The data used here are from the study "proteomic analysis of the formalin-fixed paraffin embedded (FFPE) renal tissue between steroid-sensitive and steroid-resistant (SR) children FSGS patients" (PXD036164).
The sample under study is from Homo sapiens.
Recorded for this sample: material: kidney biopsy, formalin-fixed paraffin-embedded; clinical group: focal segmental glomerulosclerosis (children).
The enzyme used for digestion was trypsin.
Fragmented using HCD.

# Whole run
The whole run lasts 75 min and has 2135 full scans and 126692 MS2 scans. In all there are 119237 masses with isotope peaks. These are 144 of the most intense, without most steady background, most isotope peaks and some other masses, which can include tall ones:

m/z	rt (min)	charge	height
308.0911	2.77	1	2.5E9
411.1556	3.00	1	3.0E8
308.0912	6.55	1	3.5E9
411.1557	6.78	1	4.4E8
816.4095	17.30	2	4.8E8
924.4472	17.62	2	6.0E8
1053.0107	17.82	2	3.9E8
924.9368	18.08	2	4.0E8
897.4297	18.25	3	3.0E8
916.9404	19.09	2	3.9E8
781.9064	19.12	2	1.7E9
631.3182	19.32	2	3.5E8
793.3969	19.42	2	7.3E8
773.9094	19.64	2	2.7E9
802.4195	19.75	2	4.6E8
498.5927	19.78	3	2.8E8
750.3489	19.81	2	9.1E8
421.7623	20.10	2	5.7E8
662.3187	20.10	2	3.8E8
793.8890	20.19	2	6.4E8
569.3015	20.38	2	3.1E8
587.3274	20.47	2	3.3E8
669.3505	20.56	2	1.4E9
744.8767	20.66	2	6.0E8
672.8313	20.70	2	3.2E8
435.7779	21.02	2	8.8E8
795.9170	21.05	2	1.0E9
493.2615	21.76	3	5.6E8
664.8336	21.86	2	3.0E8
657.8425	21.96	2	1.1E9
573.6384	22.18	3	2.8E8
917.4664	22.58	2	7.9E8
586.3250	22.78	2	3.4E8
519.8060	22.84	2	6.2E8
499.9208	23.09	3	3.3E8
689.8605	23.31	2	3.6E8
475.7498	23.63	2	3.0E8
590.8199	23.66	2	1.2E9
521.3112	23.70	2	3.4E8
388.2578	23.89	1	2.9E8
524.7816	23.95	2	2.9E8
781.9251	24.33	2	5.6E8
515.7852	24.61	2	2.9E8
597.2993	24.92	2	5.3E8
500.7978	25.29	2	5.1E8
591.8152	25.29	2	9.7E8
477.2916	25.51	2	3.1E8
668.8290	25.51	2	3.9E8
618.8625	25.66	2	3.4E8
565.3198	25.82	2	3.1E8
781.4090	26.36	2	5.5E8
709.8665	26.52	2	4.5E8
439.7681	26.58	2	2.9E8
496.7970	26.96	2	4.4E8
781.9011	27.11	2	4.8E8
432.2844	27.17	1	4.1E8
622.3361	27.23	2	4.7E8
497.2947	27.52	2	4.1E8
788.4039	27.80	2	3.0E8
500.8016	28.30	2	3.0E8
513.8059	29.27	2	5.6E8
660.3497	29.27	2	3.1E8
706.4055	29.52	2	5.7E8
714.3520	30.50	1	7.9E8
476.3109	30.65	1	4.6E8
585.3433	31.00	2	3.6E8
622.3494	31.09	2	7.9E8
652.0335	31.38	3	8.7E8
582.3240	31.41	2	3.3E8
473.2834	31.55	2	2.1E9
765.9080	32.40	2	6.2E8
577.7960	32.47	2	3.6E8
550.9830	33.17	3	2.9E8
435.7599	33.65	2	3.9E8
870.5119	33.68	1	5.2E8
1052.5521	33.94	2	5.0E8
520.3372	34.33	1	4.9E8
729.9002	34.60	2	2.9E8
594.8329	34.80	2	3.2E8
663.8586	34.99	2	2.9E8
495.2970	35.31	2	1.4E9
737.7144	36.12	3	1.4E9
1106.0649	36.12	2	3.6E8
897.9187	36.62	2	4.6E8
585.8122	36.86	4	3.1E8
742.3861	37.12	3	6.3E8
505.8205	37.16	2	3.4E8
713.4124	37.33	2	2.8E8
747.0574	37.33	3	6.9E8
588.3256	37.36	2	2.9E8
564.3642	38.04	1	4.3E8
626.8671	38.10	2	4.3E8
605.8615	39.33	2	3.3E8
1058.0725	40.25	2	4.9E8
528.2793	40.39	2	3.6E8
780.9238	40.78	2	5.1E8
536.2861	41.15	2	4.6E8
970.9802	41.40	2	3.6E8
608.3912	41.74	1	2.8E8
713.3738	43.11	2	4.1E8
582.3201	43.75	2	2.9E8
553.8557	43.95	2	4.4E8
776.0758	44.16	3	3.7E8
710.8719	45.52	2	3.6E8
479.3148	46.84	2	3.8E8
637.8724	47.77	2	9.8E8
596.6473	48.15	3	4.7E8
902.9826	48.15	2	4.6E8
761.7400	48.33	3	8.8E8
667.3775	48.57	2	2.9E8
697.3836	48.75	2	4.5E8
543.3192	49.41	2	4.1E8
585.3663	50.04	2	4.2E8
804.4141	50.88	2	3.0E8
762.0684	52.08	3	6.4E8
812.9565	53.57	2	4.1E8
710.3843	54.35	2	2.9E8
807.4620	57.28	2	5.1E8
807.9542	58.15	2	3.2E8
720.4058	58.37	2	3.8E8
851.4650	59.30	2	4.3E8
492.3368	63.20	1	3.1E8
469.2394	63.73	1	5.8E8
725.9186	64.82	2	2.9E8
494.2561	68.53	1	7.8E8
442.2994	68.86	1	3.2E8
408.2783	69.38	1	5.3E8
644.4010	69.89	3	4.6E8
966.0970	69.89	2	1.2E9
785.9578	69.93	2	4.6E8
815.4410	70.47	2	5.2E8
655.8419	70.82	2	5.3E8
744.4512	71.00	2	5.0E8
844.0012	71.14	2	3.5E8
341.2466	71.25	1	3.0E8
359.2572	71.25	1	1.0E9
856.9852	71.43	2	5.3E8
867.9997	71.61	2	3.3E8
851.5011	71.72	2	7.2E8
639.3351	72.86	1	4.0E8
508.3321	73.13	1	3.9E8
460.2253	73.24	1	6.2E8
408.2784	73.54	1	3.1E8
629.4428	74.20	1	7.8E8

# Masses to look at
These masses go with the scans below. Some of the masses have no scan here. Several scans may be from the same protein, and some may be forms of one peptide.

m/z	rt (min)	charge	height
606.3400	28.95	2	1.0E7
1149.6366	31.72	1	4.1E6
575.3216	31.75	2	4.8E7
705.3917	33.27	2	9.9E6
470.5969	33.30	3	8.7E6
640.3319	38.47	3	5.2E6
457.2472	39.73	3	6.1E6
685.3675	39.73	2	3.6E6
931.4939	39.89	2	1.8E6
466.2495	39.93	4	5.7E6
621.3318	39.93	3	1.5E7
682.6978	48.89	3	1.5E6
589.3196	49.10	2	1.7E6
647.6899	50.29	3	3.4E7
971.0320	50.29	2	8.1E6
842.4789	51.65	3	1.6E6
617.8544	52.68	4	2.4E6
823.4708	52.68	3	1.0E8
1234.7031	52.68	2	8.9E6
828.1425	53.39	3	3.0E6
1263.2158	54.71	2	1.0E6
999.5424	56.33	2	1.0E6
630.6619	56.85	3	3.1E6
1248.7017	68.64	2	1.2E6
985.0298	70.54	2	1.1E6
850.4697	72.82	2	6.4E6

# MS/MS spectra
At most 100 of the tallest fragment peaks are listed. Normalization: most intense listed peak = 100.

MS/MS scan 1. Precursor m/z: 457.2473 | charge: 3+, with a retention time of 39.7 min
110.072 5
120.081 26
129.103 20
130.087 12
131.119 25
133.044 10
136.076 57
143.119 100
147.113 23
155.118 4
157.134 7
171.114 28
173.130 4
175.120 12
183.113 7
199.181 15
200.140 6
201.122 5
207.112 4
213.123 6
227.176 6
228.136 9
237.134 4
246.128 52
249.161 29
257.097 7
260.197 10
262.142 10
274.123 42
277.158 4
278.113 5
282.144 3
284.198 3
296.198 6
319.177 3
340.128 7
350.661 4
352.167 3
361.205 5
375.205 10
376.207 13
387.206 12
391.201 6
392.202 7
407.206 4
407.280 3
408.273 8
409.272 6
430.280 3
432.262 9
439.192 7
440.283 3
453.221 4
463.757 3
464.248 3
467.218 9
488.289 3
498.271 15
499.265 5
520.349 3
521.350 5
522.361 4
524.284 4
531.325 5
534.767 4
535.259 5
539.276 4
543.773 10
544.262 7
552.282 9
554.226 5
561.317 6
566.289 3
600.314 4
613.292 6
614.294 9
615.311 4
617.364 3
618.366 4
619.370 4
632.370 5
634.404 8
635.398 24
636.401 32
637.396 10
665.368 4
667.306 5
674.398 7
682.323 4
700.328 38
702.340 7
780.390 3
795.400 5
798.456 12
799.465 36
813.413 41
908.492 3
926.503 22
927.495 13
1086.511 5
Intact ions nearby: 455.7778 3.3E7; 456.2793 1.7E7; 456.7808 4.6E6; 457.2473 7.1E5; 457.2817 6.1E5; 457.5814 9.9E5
Best match: GLLC[Carbamidomethyl]LLSDHVDK
Chance of being right: 99%
From: Glyoxylate reductase/hydroxypyruvate reductase (GRHPR, Q9UBQ7)
Peaks accounted for:
- imm(H), 110.072
- y1-H2O, 129.103
- y1-NH3, 130.087
- imm(C(cam)), 133.044
- a2, 143.119
- y1, 147.113
- b2, 171.114
- y2, 262.142
- b3, 284.198
- int(SDH), 340.128
- y6++, 350.661
- y3, 361.205
- int(LLC[Carbamidomethyl]), 387.206
- y7++, 407.206
- y8++, 463.757
- y4, 498.271
- y9-H2O++, 534.767
- y9-NH3++, 535.259
- y9++, 543.773
- y10++, 600.314
- y5, 613.292
- y6-H2O, 682.323
- y6, 700.328
- y7-H2O, 795.400
- y7, 813.413
- y8-H2O, 908.492
- y8, 926.503
- y9, 1086.511

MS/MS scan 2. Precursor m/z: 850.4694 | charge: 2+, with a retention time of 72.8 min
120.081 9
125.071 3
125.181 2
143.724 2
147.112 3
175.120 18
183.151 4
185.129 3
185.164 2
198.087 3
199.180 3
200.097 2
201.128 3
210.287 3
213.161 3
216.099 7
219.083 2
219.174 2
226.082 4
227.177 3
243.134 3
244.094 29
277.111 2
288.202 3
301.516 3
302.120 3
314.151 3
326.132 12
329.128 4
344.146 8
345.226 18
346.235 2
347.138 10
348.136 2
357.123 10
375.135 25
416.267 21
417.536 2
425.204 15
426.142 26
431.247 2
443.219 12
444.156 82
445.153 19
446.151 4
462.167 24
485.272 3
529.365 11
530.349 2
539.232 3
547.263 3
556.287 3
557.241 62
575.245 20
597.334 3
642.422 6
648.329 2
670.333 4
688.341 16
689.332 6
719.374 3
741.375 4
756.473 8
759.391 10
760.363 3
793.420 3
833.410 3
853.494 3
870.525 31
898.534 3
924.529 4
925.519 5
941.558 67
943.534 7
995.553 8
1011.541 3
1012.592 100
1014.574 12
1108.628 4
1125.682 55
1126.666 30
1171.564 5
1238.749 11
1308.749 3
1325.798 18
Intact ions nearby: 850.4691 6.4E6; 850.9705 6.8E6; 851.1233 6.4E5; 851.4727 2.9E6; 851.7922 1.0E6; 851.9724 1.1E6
Best match: [Formyl]-NTMSLLAANNLLAGLR
Chance of being right: 90%
From: Glyoxylate reductase/hydroxypyruvate reductase (GRHPR, Q9UBQ7)
Peaks accounted for:
- y1, 175.120
- int(LA), 185.129
- int(LL-CO), 199.180
- a2, 216.099
- int(MS), 219.083
- b2-H2O, 226.082
- int(LL), 227.177
- b2, 244.094
- y2, 288.202
- y3, 345.226
- a3, 347.138
- b3-H2O, 357.123
- b3, 375.135
- y4, 416.267
- b4-H2O, 444.156
- b4, 462.167
- b5-H2O, 557.241
- b5, 575.245
- y6, 642.422
- b6-H2O, 670.333
- b6, 688.341
- b7-H2O, 741.375
- y7, 756.473
- y8-NH3, 853.494
- y8, 870.525
- y9-NH3, 924.529
- y9, 941.558
- y10-NH3, 995.553
- y10, 1012.592
- y11-NH3, 1108.628
- y11, 1125.682
- b11, 1171.564
- y12, 1238.749
- y13-NH3, 1308.749
- y13, 1325.798

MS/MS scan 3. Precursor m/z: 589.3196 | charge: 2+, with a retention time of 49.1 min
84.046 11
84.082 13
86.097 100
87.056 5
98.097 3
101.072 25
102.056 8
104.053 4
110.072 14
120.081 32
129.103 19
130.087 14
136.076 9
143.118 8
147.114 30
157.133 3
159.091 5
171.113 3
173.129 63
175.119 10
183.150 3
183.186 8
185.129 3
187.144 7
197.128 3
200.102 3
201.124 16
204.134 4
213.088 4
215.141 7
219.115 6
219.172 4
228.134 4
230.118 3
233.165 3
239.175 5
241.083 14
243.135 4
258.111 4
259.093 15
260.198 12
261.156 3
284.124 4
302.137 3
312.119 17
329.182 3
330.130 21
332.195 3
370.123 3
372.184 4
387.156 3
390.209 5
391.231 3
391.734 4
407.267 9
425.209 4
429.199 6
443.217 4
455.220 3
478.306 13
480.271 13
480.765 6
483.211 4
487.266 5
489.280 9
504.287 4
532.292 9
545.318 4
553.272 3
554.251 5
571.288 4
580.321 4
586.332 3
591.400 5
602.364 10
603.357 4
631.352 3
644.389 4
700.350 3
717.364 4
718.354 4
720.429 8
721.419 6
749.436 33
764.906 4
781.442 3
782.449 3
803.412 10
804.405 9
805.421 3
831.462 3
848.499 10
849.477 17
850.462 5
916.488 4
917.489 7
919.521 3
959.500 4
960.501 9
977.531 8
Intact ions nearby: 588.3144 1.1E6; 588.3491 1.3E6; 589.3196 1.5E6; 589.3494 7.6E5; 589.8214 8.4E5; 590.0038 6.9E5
Best match: [Formyl]-ETAVFINISR
Chance of being right: 85%
Other contenders: anything else, 15%
From: Glyoxylate reductase/hydroxypyruvate reductase (GRHPR, Q9UBQ7)
Peaks accounted for:
- imm(E-H2O), 84.046
- imm(L/I), 86.097
- imm(N), 87.056
- imm(E), 102.056
- imm(F), 120.081
- y1, 175.119
- b2-H2O, 241.083
- b2, 259.093
- a3, 302.137
- b3-H2O, 312.119
- b3, 330.130
- b4, 429.199
- y4, 489.280
- y5, 602.364
- y6, 749.436
- y7, 848.499
- b8, 916.488

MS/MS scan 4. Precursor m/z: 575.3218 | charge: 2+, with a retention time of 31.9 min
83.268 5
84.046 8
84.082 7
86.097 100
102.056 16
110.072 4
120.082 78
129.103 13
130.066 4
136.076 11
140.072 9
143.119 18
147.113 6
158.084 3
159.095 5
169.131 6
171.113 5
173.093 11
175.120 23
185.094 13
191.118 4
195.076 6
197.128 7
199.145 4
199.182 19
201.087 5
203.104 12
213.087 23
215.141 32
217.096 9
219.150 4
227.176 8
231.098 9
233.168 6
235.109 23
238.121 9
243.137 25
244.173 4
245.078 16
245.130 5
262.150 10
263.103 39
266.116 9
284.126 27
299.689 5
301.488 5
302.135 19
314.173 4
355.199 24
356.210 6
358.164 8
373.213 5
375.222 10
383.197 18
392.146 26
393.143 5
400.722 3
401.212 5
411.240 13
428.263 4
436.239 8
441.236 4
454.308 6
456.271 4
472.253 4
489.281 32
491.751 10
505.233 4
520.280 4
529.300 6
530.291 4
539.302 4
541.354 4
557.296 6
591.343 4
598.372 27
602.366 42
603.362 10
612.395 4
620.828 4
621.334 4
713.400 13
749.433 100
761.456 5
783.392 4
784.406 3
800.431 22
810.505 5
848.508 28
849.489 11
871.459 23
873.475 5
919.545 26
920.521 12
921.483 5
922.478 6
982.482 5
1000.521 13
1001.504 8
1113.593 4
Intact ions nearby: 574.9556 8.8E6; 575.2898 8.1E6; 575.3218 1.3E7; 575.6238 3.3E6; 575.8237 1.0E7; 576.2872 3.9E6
Against scan 3, the neutral mass is about 28.00 Da lighter. The peaks in common include that scan's y1, y4, y5, y6 and y7. Shifted by that mass: scan 3's b2 to 231.098, b3 to 302.135, b4 to 401.212.
Best match: ETAVFINISR
Chance of being right: 99%
From: Glyoxylate reductase/hydroxypyruvate reductase (GRHPR, Q9UBQ7)
Peaks accounted for:
- imm(E-H2O), 84.046
- imm(L/I), 86.097
- a1, 102.056
- imm(F), 120.082
- int(AV-CO), 143.119
- int(AV), 171.113
- int(TA), 173.093
- y1, 175.120
- a2, 203.104
- b2-H2O, 213.087
- b2, 231.098
- y2-NH3, 245.130
- y2, 262.150
- b3-H2O, 284.126
- b3, 302.135
- a4, 373.213
- y6++, 375.222
- b4-H2O, 383.197
- b4, 401.212
- y4-NH3, 472.253
- y4, 489.281
- y5, 602.366
- y6, 749.433
- y7, 848.508
- b8-NH3, 871.459
- y8, 919.545

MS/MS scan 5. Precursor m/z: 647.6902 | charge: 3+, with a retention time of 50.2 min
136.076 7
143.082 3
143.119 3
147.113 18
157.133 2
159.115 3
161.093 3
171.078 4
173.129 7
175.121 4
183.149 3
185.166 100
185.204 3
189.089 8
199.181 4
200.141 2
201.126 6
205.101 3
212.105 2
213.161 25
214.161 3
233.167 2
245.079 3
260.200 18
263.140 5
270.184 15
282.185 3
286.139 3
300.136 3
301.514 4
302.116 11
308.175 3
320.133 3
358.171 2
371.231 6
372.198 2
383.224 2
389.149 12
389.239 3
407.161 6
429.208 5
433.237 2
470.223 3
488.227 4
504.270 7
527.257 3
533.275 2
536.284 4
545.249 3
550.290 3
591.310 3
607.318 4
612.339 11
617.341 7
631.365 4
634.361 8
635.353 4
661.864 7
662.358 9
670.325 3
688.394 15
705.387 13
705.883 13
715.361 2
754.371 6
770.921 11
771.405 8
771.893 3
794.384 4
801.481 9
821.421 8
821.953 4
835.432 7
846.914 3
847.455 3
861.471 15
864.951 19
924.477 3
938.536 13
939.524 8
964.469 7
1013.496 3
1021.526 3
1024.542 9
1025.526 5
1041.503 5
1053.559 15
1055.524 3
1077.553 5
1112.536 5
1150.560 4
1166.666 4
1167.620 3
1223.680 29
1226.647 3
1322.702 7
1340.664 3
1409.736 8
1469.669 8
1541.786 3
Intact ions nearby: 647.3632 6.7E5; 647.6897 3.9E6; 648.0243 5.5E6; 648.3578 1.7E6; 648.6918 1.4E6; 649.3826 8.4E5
Best match: VISTMSVGIDHLALDEIK
Chance of being right: 99%
From: Glyoxylate reductase/hydroxypyruvate reductase (GRHPR, Q9UBQ7)
Peaks accounted for:
- y1, 147.113
- int(ST-CO), 161.093
- int(ST-H2O), 171.078
- int(IS-CO), 173.129
- a2, 185.166
- int(ST), 189.089
- int(IS), 201.126
- b2, 213.161
- int(DE), 245.079
- y2, 260.200
- int(VGI), 270.184
- b3-H2O, 282.185
- int(GID), 286.139
- y3-H2O, 371.231
- b4-H2O, 383.224
- y3, 389.239
- int(STMS), 407.161
- y4, 504.270
- y11++, 612.339
- y5, 617.341
- y12++, 661.864
- y6, 688.394
- y13++, 705.387
- y13++ 13C, 705.883
- y14++, 770.921
- y7, 801.481
- y15++, 821.421
- y16++, 864.951
- y8, 938.536
- y9, 1053.559
- y10, 1166.666
- y11, 1223.680
- y13, 1409.736

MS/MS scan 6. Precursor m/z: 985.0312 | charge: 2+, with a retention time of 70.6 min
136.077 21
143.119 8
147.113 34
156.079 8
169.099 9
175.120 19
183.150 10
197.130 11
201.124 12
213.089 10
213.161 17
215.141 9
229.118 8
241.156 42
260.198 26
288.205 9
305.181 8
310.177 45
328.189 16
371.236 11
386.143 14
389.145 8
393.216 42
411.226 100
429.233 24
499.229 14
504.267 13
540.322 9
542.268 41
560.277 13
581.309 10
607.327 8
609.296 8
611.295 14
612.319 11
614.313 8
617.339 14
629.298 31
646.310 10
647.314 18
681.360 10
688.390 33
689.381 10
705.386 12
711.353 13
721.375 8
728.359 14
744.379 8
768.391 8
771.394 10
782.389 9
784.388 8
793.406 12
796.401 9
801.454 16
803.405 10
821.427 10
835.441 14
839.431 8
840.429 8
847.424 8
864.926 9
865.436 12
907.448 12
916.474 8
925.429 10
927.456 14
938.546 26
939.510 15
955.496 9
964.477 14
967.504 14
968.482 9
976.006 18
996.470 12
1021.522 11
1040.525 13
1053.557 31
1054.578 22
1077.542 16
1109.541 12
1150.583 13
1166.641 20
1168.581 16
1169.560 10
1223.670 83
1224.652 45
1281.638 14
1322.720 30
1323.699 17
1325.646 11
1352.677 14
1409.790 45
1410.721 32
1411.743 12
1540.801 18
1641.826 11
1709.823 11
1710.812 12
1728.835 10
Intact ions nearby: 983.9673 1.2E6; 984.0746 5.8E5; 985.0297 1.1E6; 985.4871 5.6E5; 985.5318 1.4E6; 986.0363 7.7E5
Relative to scan 5, this peptide measures about 28.00 Da heavier. The peaks in common include that scan's y5, y6, y8, y9, y10, y11, y13++ and y15++. Shifted by that mass: scan 5's b2 to 241.156.
Best match: [Formyl]-VISTMSVGIDHLALDEIK
Chance of being right: 90%
From: Glyoxylate reductase/hydroxypyruvate reductase (GRHPR, Q9UBQ7)
Peaks accounted for:
- y1, 147.113
- int(IS), 201.124
- a2, 213.161
- int(ID), 229.118
- b2, 241.156
- y2, 260.198
- b3-H2O, 310.177
- b3, 328.189
- y3-H2O, 371.236
- b4-H2O, 411.226
- b4, 429.233
- y4, 504.267
- b5-H2O, 542.268
- b5, 560.277
- y5, 617.339
- b6-H2O, 629.298
- b6, 647.314
- y6, 688.390
- y13++, 705.386
- b7-H2O, 728.359
- b8, 803.405
- y15++, 821.427
- b9, 916.474
- y8, 938.546
- precursor-H2O++, 976.006
- y9, 1053.557
- y10, 1166.641
- b11, 1168.581
- y11, 1223.670
- b12, 1281.638
- y12, 1322.720
- b13, 1352.677
- y13, 1409.790
- y14, 1540.801
- y15, 1641.826
- b16, 1709.823

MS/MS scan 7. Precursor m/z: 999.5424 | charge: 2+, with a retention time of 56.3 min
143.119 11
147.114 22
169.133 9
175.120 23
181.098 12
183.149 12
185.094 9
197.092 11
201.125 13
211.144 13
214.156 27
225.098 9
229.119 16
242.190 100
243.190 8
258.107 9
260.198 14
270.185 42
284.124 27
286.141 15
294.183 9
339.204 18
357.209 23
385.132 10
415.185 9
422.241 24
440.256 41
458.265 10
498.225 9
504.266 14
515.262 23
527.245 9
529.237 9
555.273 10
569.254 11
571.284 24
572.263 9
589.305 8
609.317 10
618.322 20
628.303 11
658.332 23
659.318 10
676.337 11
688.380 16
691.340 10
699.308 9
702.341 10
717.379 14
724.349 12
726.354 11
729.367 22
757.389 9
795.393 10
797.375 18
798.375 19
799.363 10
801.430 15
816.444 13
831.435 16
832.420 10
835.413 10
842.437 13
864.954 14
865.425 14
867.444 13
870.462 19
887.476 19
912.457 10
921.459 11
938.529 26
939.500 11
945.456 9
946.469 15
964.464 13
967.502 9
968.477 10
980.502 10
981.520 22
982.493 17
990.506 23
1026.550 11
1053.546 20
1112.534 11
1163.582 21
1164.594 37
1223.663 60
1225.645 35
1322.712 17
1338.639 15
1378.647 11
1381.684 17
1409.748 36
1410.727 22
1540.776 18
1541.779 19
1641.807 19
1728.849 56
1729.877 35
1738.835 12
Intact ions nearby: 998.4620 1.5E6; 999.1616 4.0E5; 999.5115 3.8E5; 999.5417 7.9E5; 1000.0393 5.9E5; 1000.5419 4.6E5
Against scan 5, this peptide measures about 57.02 Da heavier. The peaks in common include that scan's y2, y4, y6, y8, y9, y11, y13 and y16++. Moved by the same mass: that scan's b2 to 270.185.
Best match: [Carbamidomethyl]-VISTMSVGIDHLALDEIK
Chance of being right: 75%
Other contenders: anything else, 25%
From: Glyoxylate reductase/hydroxypyruvate reductase (GRHPR, Q9UBQ7), if the peptide is right
Peaks accounted for:
- y1, 147.114
- a2, 242.190
- y2, 260.198
- b2, 270.185
- int(GID), 286.141
- b3-H2O, 339.204
- b3, 357.209
- b4-H2O, 440.256
- b4, 458.265
- y4, 504.266
- b5-H2O, 571.284
- b5, 589.305
- b6-H2O, 658.332
- b6, 676.337
- y6, 688.380
- b7-H2O, 757.389
- b8, 832.420
- y16++, 864.954
- y8, 938.529
- y9, 1053.546
- y11, 1223.663
- y12, 1322.712
- y13, 1409.748
- y14, 1540.776
- y14 13C, 1541.779
- b16, 1738.835

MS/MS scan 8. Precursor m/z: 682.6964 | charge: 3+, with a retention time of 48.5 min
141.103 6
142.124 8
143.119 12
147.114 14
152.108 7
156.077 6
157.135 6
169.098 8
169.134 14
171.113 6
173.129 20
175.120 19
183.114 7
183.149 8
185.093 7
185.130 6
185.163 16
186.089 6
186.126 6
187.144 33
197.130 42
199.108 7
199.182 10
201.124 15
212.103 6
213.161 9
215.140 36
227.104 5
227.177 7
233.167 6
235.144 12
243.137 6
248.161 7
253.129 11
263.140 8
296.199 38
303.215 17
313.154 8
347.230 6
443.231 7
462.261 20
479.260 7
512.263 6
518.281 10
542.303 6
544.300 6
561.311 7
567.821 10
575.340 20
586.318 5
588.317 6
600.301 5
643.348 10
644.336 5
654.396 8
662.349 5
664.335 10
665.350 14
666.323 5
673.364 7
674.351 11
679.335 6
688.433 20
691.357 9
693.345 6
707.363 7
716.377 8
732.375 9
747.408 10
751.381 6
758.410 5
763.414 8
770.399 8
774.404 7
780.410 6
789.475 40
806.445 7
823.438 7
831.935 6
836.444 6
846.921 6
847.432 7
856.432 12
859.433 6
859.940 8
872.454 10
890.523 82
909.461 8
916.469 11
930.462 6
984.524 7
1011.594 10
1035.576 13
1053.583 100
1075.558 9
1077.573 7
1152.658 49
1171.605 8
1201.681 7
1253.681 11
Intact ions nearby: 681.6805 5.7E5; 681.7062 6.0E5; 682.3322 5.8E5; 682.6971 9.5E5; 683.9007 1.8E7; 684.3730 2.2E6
Best match: [Formyl]-GVAGAHGLLC[Carbamidomethyl]LLSDHVDKR
Chance of being right: 35%
Other contenders: anything else, 65%
From: Glyoxylate reductase/hydroxypyruvate reductase (GRHPR, Q9UBQ7), if the peptide is right
Peaks accounted for:
- y1, 175.120
- b2, 185.093
- y2, 303.215
- b4, 313.154
- b8, 691.357
- y6-H2O, 751.381
- y13++, 763.414
- y14-NH3++, 823.438
- y7, 856.432

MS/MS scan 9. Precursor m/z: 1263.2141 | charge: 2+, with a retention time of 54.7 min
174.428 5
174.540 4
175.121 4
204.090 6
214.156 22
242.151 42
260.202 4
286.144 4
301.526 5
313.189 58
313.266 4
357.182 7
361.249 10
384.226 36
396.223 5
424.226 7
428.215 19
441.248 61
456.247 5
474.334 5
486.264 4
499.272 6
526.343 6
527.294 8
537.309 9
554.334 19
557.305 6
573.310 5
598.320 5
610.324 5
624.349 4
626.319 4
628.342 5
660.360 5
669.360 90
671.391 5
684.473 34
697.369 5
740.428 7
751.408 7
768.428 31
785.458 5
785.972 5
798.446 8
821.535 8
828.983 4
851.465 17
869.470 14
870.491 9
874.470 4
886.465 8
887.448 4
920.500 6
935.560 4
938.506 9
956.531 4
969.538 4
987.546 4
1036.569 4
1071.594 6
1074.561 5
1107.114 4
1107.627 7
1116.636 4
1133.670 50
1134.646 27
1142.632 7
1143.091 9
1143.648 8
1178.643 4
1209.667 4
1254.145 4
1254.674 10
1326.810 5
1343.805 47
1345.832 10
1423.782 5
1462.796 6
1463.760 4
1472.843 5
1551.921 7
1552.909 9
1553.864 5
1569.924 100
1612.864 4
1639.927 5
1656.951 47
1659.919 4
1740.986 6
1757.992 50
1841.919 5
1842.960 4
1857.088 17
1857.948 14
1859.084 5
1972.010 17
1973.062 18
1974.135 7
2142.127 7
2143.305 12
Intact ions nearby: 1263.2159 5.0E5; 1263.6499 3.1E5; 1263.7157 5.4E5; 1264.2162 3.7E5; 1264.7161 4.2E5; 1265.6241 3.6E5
Best match: [Carbamidomethyl]-IAAAGLDVTSPEPLPTNHPLLTLK
Chance of being right: 75%
Other contenders: anything else, 25%
From: Glyoxylate reductase/hydroxypyruvate reductase (GRHPR, Q9UBQ7), if the peptide is right
Peaks accounted for:
- a2, 214.156
- b2, 242.151
- y2, 260.202
- int(GLD), 286.144
- b3, 313.189
- y3, 361.249
- b4, 384.226
- b5, 441.248
- y4, 474.334
- b6, 554.334
- b7, 669.360
- y6, 684.473
- b8, 768.428
- y14++, 785.458
- y7, 821.535
- y15++, 828.983
- b9-H2O, 851.465
- b9, 869.470
- y16-H2O++, 870.491
- y17-NH3++, 920.500
- y8, 935.560
- b10-H2O, 938.506
- y20++, 1071.594
- b21-NH3++, 1074.561
- y21++, 1107.114
- y10-NH3, 1116.636
- y10, 1133.670
- y22++, 1142.632
- precursor-NH3++, 1254.674
- y12-NH3, 1326.810
- y12, 1343.805
- y13, 1472.843
- y14-H2O, 1551.921
- y14-NH3, 1552.909
- y14, 1569.924
- y15-NH3, 1639.927
- y15, 1656.951
- y16-NH3, 1740.986
- y16, 1757.992
- b18, 1841.919
- y17, 1857.088

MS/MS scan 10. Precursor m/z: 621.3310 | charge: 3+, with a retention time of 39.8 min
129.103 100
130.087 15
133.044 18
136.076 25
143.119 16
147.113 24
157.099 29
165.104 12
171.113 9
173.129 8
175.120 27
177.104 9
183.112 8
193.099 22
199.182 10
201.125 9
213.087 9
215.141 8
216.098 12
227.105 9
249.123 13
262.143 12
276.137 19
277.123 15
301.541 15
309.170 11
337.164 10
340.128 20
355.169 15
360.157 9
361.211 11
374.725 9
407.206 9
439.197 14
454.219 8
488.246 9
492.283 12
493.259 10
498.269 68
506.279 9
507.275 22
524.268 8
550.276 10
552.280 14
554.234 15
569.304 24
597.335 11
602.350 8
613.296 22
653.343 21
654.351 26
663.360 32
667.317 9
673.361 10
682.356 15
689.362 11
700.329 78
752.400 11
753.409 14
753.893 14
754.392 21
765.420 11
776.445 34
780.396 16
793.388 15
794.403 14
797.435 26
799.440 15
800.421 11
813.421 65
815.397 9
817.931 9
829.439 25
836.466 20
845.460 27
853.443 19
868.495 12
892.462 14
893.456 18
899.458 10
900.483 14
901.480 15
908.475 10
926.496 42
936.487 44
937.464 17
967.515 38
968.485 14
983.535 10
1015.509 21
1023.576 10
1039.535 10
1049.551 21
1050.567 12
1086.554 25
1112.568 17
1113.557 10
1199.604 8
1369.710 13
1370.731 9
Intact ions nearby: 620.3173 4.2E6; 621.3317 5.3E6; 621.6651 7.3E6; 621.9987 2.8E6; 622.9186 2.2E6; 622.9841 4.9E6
Compared with scan 1, the neutral mass is about 492.25 Da heavier. Recurring here: that scan's y2, y3, y4, y5, y6, y7, y7++ and y8. Moved by the same mass: that scan's b2 to 663.360 (b8 here), b3 to 776.445 (b9 here).
Best match: GVAGAHGLLC[Carbamidomethyl]LLSDHVDK
Chance of being right: 99%
From: Glyoxylate reductase/hydroxypyruvate reductase (GRHPR, Q9UBQ7)
Peaks accounted for:
- a2, 129.103
- y1-NH3, 130.087
- imm(C(cam)), 133.044
- y1, 147.113
- b2, 157.099
- y2, 262.143
- int(AGAH), 337.164
- int(SDH), 340.128
- y3, 361.211
- y7++, 407.206
- int(SDHV), 439.197
- b6, 493.259
- y4, 498.269
- b7, 550.276
- y5, 613.296
- b8, 663.360
- y6, 700.329
- y13++, 753.893
- y13++ 13C, 754.392
- b9, 776.445
- y14-H2O++, 780.396
- y7, 813.421
- y15++, 817.931
- y16++, 853.443
- y8-H2O, 908.475
- y8, 926.496
- b10, 936.487
- b11, 1049.551
- y10, 1199.604
- y12, 1369.710

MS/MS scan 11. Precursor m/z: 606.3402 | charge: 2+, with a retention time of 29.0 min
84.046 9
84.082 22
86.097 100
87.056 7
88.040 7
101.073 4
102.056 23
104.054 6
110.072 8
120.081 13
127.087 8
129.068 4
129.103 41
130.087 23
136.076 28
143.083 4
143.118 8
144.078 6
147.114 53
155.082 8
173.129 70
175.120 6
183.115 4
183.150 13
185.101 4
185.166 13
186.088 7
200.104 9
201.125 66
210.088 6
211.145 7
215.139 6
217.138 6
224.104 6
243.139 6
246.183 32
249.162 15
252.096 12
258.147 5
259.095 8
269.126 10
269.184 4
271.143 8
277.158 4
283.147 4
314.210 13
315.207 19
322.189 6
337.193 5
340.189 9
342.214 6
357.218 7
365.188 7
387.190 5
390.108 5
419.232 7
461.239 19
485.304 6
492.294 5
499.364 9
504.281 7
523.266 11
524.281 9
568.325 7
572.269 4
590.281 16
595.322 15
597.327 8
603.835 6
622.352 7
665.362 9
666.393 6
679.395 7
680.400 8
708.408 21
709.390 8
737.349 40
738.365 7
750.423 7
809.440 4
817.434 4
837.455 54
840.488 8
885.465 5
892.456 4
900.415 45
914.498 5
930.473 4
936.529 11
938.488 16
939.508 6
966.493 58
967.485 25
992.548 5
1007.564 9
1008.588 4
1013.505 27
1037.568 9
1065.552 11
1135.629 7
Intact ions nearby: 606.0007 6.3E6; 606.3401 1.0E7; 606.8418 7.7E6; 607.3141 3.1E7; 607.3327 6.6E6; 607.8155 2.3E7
Best match: [Formyl]-RLPEAIEEVK
Chance of being right: 75%
Other contenders: anything else, 25%
From: Glyoxylate reductase/hydroxypyruvate reductase (GRHPR, Q9UBQ7), if the peptide is right
Peaks accounted for:
- imm(E-H2O), 84.046
- imm(K-NH3), 84.082
- imm(L/I), 86.097
- imm(E), 102.056
- y1-H2O, 129.103
- y1-NH3, 130.087
- y1, 147.114
- b1, 185.101
- y2, 246.183
- int(LPE), 340.189
- y3-H2O, 357.218
- b7++, 419.232
- b4, 524.281
- b5, 595.322
- precursor-H2O++, 597.327
- b6, 708.408
- y7, 817.434
- b7, 837.455
- y8, 914.498
- b8, 966.493
- a9, 1037.568
- b9, 1065.552

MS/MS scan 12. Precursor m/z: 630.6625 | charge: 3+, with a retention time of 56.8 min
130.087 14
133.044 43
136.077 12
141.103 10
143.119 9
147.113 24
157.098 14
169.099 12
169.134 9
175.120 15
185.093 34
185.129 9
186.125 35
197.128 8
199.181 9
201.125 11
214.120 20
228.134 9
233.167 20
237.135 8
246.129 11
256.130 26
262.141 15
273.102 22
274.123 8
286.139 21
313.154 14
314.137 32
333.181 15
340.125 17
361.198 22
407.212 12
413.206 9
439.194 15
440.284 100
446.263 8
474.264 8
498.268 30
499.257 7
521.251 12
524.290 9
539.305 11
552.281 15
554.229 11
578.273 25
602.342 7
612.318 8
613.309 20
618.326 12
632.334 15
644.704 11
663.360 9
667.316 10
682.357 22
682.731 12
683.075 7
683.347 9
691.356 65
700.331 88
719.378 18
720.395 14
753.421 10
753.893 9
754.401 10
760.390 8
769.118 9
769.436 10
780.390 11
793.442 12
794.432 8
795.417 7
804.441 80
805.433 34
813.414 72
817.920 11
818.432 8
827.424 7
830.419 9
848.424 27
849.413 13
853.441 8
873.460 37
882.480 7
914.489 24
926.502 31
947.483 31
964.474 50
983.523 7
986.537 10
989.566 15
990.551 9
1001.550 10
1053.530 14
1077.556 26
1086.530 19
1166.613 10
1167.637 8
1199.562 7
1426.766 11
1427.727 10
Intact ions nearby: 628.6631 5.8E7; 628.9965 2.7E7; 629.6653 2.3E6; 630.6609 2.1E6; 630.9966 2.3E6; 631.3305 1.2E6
Relative to scan 10, this peptide measures about 27.99 Da heavier. Shared peaks include scan 10's y4, y6, y7, y7++, y8, y13++, y15++ and y16++. Shifted by that mass: that scan's b2 to 185.093, b6 to 521.251, b7 to 578.273, b8 to 691.356, b9 to 804.441.
Best match: [Formyl]-GVAGAHGLLC[Carbamidomethyl]LLSDHVDK
Chance of being right: 90%
From: Glyoxylate reductase/hydroxypyruvate reductase (GRHPR, Q9UBQ7)
Peaks accounted for:
- y1-NH3, 130.087
- imm(C(cam)), 133.044
- y1, 147.113
- a2, 157.098
- b2, 185.093
- a3, 228.134
- b3, 256.130
- y2, 262.141
- b4, 313.154
- int(SDH), 340.125
- y7++, 407.212
- int(SDHV), 439.194
- y4, 498.268
- b6, 521.251
- b7, 578.273
- a8, 663.360
- b8, 691.356
- y6, 700.331
- y13++, 753.893
- y13++ 13C, 754.401
- b9, 804.441
- y7, 813.414
- y15++, 817.920
- y16++, 853.441
- y8, 926.502
- b10, 964.474
- b11, 1077.556
- y9, 1086.530

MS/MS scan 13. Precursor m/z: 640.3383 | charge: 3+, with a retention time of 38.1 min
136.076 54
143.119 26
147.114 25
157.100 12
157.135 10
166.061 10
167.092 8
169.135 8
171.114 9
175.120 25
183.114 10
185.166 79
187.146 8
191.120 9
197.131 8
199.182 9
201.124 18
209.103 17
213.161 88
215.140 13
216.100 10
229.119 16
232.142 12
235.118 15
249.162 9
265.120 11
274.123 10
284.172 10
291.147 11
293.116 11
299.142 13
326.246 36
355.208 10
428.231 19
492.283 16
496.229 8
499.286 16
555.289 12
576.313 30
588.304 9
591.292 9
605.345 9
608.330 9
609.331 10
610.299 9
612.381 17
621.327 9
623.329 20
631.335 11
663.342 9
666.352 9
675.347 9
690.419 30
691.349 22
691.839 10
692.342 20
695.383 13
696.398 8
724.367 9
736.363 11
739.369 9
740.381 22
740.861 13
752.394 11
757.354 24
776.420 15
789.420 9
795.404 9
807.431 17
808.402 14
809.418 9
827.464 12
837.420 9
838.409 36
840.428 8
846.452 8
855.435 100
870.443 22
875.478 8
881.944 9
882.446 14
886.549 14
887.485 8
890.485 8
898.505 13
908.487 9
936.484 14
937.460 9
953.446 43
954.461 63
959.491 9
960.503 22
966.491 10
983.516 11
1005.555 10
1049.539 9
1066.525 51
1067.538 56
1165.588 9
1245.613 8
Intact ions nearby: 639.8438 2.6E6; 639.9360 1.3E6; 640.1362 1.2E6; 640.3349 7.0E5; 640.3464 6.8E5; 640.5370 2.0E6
Best match: no reliable match

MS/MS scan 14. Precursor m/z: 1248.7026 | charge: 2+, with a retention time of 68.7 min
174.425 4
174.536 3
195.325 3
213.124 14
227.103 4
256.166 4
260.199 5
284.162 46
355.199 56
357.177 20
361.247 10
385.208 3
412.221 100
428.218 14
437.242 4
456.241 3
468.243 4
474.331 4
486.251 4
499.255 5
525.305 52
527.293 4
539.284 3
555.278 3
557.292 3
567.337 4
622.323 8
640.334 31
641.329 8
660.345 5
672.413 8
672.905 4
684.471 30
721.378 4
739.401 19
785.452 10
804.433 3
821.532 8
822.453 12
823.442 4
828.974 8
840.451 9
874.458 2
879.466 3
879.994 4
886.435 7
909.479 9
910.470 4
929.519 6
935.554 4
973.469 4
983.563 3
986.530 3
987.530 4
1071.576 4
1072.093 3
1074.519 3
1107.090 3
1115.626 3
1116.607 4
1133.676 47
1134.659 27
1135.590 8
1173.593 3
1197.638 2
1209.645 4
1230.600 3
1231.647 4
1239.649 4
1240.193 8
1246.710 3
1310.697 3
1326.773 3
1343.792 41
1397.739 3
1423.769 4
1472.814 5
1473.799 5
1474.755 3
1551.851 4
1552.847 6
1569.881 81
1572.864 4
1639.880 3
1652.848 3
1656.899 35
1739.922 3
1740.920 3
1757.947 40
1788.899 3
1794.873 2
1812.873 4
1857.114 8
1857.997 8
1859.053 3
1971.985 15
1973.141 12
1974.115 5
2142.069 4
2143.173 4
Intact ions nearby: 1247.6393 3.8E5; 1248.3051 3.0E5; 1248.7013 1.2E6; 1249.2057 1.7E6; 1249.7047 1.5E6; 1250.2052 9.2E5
Best match: [Formyl]-IAAAGLDVTSPEPLPTNHPLLTLK
Chance of being right: 90%
From: Glyoxylate reductase/hydroxypyruvate reductase (GRHPR, Q9UBQ7)
Peaks accounted for:
- b2, 213.124
- int(PE), 227.103
- a3, 256.166
- y2, 260.199
- b3, 284.162
- b4, 355.199
- int(AGLD), 357.177
- y3, 361.247
- int(GLDV), 385.208
- b5, 412.221
- int(PEPL), 437.242
- y4, 474.331
- b6, 525.305
- b7-H2O, 622.323
- b7, 640.334
- y12++, 672.413
- y6, 684.471
- b8, 739.401
- y14++, 785.452
- y7, 821.532
- y15++, 828.974
- b9, 840.451
- b10-H2O, 909.479
- y18++, 986.530
- y10, 1133.676
- precursor-NH3++, 1240.193
- y12-NH3, 1326.773
- y12, 1343.792

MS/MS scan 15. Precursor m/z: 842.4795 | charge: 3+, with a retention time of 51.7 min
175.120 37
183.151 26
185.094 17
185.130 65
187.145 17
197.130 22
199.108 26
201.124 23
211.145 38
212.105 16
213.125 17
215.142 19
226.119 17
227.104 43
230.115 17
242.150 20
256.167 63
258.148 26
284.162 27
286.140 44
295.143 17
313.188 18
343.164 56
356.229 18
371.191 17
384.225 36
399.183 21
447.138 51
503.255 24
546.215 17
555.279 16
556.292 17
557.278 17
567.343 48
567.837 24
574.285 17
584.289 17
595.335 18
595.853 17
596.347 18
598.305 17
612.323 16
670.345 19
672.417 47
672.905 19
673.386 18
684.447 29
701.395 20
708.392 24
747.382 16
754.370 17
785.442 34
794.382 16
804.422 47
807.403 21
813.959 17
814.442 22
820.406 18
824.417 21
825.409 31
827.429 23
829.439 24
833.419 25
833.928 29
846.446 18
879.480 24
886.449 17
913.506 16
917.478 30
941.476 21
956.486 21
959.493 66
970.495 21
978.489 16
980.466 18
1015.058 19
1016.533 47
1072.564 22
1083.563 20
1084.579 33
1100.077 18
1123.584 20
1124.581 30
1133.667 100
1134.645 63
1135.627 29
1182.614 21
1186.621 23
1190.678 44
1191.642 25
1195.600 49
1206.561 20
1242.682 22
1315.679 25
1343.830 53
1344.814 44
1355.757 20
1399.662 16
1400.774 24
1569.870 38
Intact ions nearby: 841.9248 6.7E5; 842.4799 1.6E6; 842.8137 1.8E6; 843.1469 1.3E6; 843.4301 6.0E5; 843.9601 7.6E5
Best match: IAAAGLDVTSPE[Carbamidomethyl]PLPTNHPLLTLK
Chance of being right: 35%
Other contenders: anything else, 65%
From: Glyoxylate reductase/hydroxypyruvate reductase (GRHPR, Q9UBQ7), if the peptide is right
Peaks accounted for:
- b2, 185.130
- b3, 256.167
- a5, 356.229
- b5, 384.225
- y10++, 567.343
- y12++, 672.417
- y14++, 813.959
- y18++, 1015.058
- y10, 1133.667
- y21++, 1135.627
- b12, 1182.614
- y12, 1343.830

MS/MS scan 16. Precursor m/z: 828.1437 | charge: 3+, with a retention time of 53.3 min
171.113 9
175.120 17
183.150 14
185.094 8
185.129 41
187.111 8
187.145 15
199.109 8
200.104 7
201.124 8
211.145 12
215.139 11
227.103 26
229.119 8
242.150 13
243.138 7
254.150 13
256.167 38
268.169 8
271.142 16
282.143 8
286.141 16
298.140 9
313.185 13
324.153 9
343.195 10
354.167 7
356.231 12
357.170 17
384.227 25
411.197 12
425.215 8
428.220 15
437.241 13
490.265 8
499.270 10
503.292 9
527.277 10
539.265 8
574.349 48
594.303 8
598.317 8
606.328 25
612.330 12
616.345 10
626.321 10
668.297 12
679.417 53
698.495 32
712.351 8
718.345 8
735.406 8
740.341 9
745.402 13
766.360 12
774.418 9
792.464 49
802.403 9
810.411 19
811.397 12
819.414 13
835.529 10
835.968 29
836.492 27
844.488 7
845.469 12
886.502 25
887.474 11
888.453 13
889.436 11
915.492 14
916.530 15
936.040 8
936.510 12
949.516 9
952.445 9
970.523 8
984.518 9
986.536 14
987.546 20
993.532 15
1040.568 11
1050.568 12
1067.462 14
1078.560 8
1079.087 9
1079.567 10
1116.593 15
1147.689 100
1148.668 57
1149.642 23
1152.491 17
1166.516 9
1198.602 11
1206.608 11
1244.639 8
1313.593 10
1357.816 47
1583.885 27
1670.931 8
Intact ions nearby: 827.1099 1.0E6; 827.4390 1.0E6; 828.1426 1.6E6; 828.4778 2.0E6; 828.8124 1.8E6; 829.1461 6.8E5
Best match: no peptide assigned

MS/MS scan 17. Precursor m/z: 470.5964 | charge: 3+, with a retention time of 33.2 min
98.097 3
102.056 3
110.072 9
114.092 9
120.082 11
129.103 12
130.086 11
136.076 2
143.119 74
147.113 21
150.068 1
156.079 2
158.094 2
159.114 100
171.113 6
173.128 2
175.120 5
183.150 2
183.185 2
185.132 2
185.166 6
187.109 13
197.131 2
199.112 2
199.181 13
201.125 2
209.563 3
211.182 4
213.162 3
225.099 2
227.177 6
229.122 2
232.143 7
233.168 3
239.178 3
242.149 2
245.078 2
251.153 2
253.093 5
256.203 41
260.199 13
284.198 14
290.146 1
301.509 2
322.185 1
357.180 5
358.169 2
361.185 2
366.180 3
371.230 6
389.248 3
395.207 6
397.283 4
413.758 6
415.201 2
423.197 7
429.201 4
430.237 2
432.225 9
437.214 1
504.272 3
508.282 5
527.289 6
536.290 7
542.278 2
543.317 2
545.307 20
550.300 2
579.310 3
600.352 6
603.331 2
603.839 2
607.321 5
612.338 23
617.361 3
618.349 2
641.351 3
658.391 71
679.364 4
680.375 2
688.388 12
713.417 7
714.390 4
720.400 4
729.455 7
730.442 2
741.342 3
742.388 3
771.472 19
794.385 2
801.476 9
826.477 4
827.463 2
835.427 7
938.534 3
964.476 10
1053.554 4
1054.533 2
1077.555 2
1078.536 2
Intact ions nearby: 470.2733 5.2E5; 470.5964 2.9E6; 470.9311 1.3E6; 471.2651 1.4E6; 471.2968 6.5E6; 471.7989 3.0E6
Against scan 5, the neutral mass is about 531.28 Da lighter. Shared peaks include scan 5's y2, y3, y4, y6, y7, y8, y9 and y11++.
Best match: SVGIDHLALDEIK
Chance of being right: 99%
From: Glyoxylate reductase/hydroxypyruvate reductase (GRHPR, Q9UBQ7)
Peaks accounted for:
- imm(E), 102.056
- imm(H), 110.072
- y1-H2O, 129.103
- y1-NH3, 130.086
- y1, 147.113
- a2, 159.114
- b2, 187.109
- y2, 260.199
- int(IDH), 366.180
- y3-H2O, 371.230
- y3, 389.248
- int(ALDE), 429.201
- int(DHLA), 437.214
- y4, 504.272
- y9++, 527.289
- y11-H2O++, 603.331
- y11-H2O++ 13C, 603.839
- y11++, 612.338
- y5, 617.361
- y6, 688.388
- y7, 801.476
- y8, 938.534
- y9, 1053.554

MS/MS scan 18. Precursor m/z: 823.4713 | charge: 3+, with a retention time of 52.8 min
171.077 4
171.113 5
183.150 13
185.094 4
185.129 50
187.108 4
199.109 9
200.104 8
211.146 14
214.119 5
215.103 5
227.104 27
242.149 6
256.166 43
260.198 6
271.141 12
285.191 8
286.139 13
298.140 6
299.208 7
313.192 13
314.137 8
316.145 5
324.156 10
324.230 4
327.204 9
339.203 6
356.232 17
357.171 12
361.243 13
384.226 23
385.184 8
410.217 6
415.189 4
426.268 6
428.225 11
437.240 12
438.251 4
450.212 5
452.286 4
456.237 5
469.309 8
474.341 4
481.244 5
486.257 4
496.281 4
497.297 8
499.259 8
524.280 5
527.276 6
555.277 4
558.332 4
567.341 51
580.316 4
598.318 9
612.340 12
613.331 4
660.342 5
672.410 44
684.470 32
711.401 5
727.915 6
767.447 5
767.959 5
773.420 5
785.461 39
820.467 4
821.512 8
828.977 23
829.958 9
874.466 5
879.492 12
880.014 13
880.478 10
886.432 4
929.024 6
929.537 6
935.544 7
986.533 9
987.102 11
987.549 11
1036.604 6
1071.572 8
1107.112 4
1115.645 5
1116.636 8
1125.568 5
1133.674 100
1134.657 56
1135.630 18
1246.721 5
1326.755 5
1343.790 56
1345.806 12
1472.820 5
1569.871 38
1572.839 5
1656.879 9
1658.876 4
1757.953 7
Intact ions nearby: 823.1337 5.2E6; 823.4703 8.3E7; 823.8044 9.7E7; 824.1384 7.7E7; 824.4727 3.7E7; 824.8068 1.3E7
Against scan 14, the neutral mass is about 28.00 Da lighter. Recurring here: scan 14's y3, y6, y10, y12, y12++, y14++, y15++ and y18++. Moved by the same mass: scan 14's b2 to 185.129, b3 to 256.166, b4 to 327.204, b5 to 384.226, b7 to 612.340.
Best match: IAAAGLDVTSPEPLPTNHPLLTLK
Chance of being right: 99%
From: Glyoxylate reductase/hydroxypyruvate reductase (GRHPR, Q9UBQ7)
Peaks accounted for:
- int(GL), 171.113
- int(PL-CO), 183.150
- int(SP), 185.094
- b2, 185.129
- int(DV-CO), 187.108
- int(PT), 199.109
- int(AAG), 200.104
- int(PL), 211.146
- int(AAA), 214.119
- int(DV), 215.103
- int(PE), 227.104
- int(AGL), 242.149
- b3, 256.166
- y2, 260.198
- int(AAAG), 271.141
- int(GLD), 286.139
- a4, 299.208
- int(SPE), 314.137
- int(PEP), 324.156
- int(PLL), 324.230
- b4, 327.204
- a5, 356.232
- y3, 361.243
- b5, 384.226
- int(PEPL), 437.240
- int(PTNH), 450.212
- y10-H2O++, 558.332
- y10++, 567.341
- b7, 612.340
- int(PLPTNH), 660.342
- y12++, 672.410
- y6, 684.470
- b8, 711.401
- y13-H2O++, 727.915
- y14++, 785.461
- y15-NH3++, 820.467
- y7, 821.512
- y15++, 828.977
- y16++, 879.492
- y17++, 929.024
- y18++, 986.533
- y9, 1036.604
- y21++, 1107.112
- y10-H2O, 1115.645
- y10-NH3, 1116.636
- b12, 1125.568
- y10, 1133.674
- y12-NH3, 1326.755
- y12, 1343.790
- y13, 1472.820
- y14, 1569.871
- y16, 1757.953

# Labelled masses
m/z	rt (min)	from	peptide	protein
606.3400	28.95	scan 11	[Formyl]-RLPEAIEEVK (uncertain)	GRHPR, if the peptide is right
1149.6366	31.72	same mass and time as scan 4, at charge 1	ETAVFINISR	GRHPR
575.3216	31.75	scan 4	ETAVFINISR	GRHPR
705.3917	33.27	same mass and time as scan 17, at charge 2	SVGIDHLALDEIK	GRHPR
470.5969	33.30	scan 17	SVGIDHLALDEIK	GRHPR
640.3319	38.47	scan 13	unlabelled	-
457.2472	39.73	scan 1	GLLC[Carbamidomethyl]LLSDHVDK	GRHPR
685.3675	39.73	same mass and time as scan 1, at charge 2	GLLC[Carbamidomethyl]LLSDHVDK	GRHPR
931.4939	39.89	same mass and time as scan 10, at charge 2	GVAGAHGLLC[Carbamidomethyl]LLSDHVDK	GRHPR
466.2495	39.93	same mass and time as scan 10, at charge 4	GVAGAHGLLC[Carbamidomethyl]LLSDHVDK	GRHPR
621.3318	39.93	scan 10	GVAGAHGLLC[Carbamidomethyl]LLSDHVDK	GRHPR
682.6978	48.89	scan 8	[Formyl]-GVAGAHGLLC[Carbamidomethyl]LLSDHVDKR (only a guess)	GRHPR, if the peptide is right
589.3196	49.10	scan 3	[Formyl]-ETAVFINISR	GRHPR
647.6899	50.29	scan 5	VISTMSVGIDHLALDEIK	GRHPR
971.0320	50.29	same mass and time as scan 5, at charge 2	VISTMSVGIDHLALDEIK	GRHPR
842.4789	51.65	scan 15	IAAAGLDVTSPE[Carbamidomethyl]PLPTNHPLLTLK (only a guess)	GRHPR, if the peptide is right
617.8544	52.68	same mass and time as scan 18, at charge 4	IAAAGLDVTSPEPLPTNHPLLTLK	GRHPR
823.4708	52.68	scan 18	IAAAGLDVTSPEPLPTNHPLLTLK	GRHPR
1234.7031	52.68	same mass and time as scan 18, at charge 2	IAAAGLDVTSPEPLPTNHPLLTLK	GRHPR
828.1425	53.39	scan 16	unlabelled	-
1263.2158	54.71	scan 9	[Carbamidomethyl]-IAAAGLDVTSPEPLPTNHPLLTLK (uncertain)	GRHPR, if the peptide is right
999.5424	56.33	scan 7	[Carbamidomethyl]-VISTMSVGIDHLALDEIK (uncertain)	GRHPR, if the peptide is right
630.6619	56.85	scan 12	[Formyl]-GVAGAHGLLC[Carbamidomethyl]LLSDHVDK	GRHPR
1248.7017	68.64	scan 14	[Formyl]-IAAAGLDVTSPEPLPTNHPLLTLK	GRHPR
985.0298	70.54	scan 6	[Formyl]-VISTMSVGIDHLALDEIK	GRHPR
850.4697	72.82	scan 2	[Formyl]-NTMSLLAANNLLAGLR	GRHPR

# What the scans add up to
- Scans 1, 2, 3, 4, 5, 6, 10, 12, 14, 17 and 18: 7 peptides of Glyoxylate reductase/hydroxypyruvate reductase (GRHPR, Q9UBQ7). These scans cover residues 48-65, 77-94, 236-245, 263-286 and 303-318 of its 328 residues. Scans 7, 8, 9, 11 and 15 may belong here too.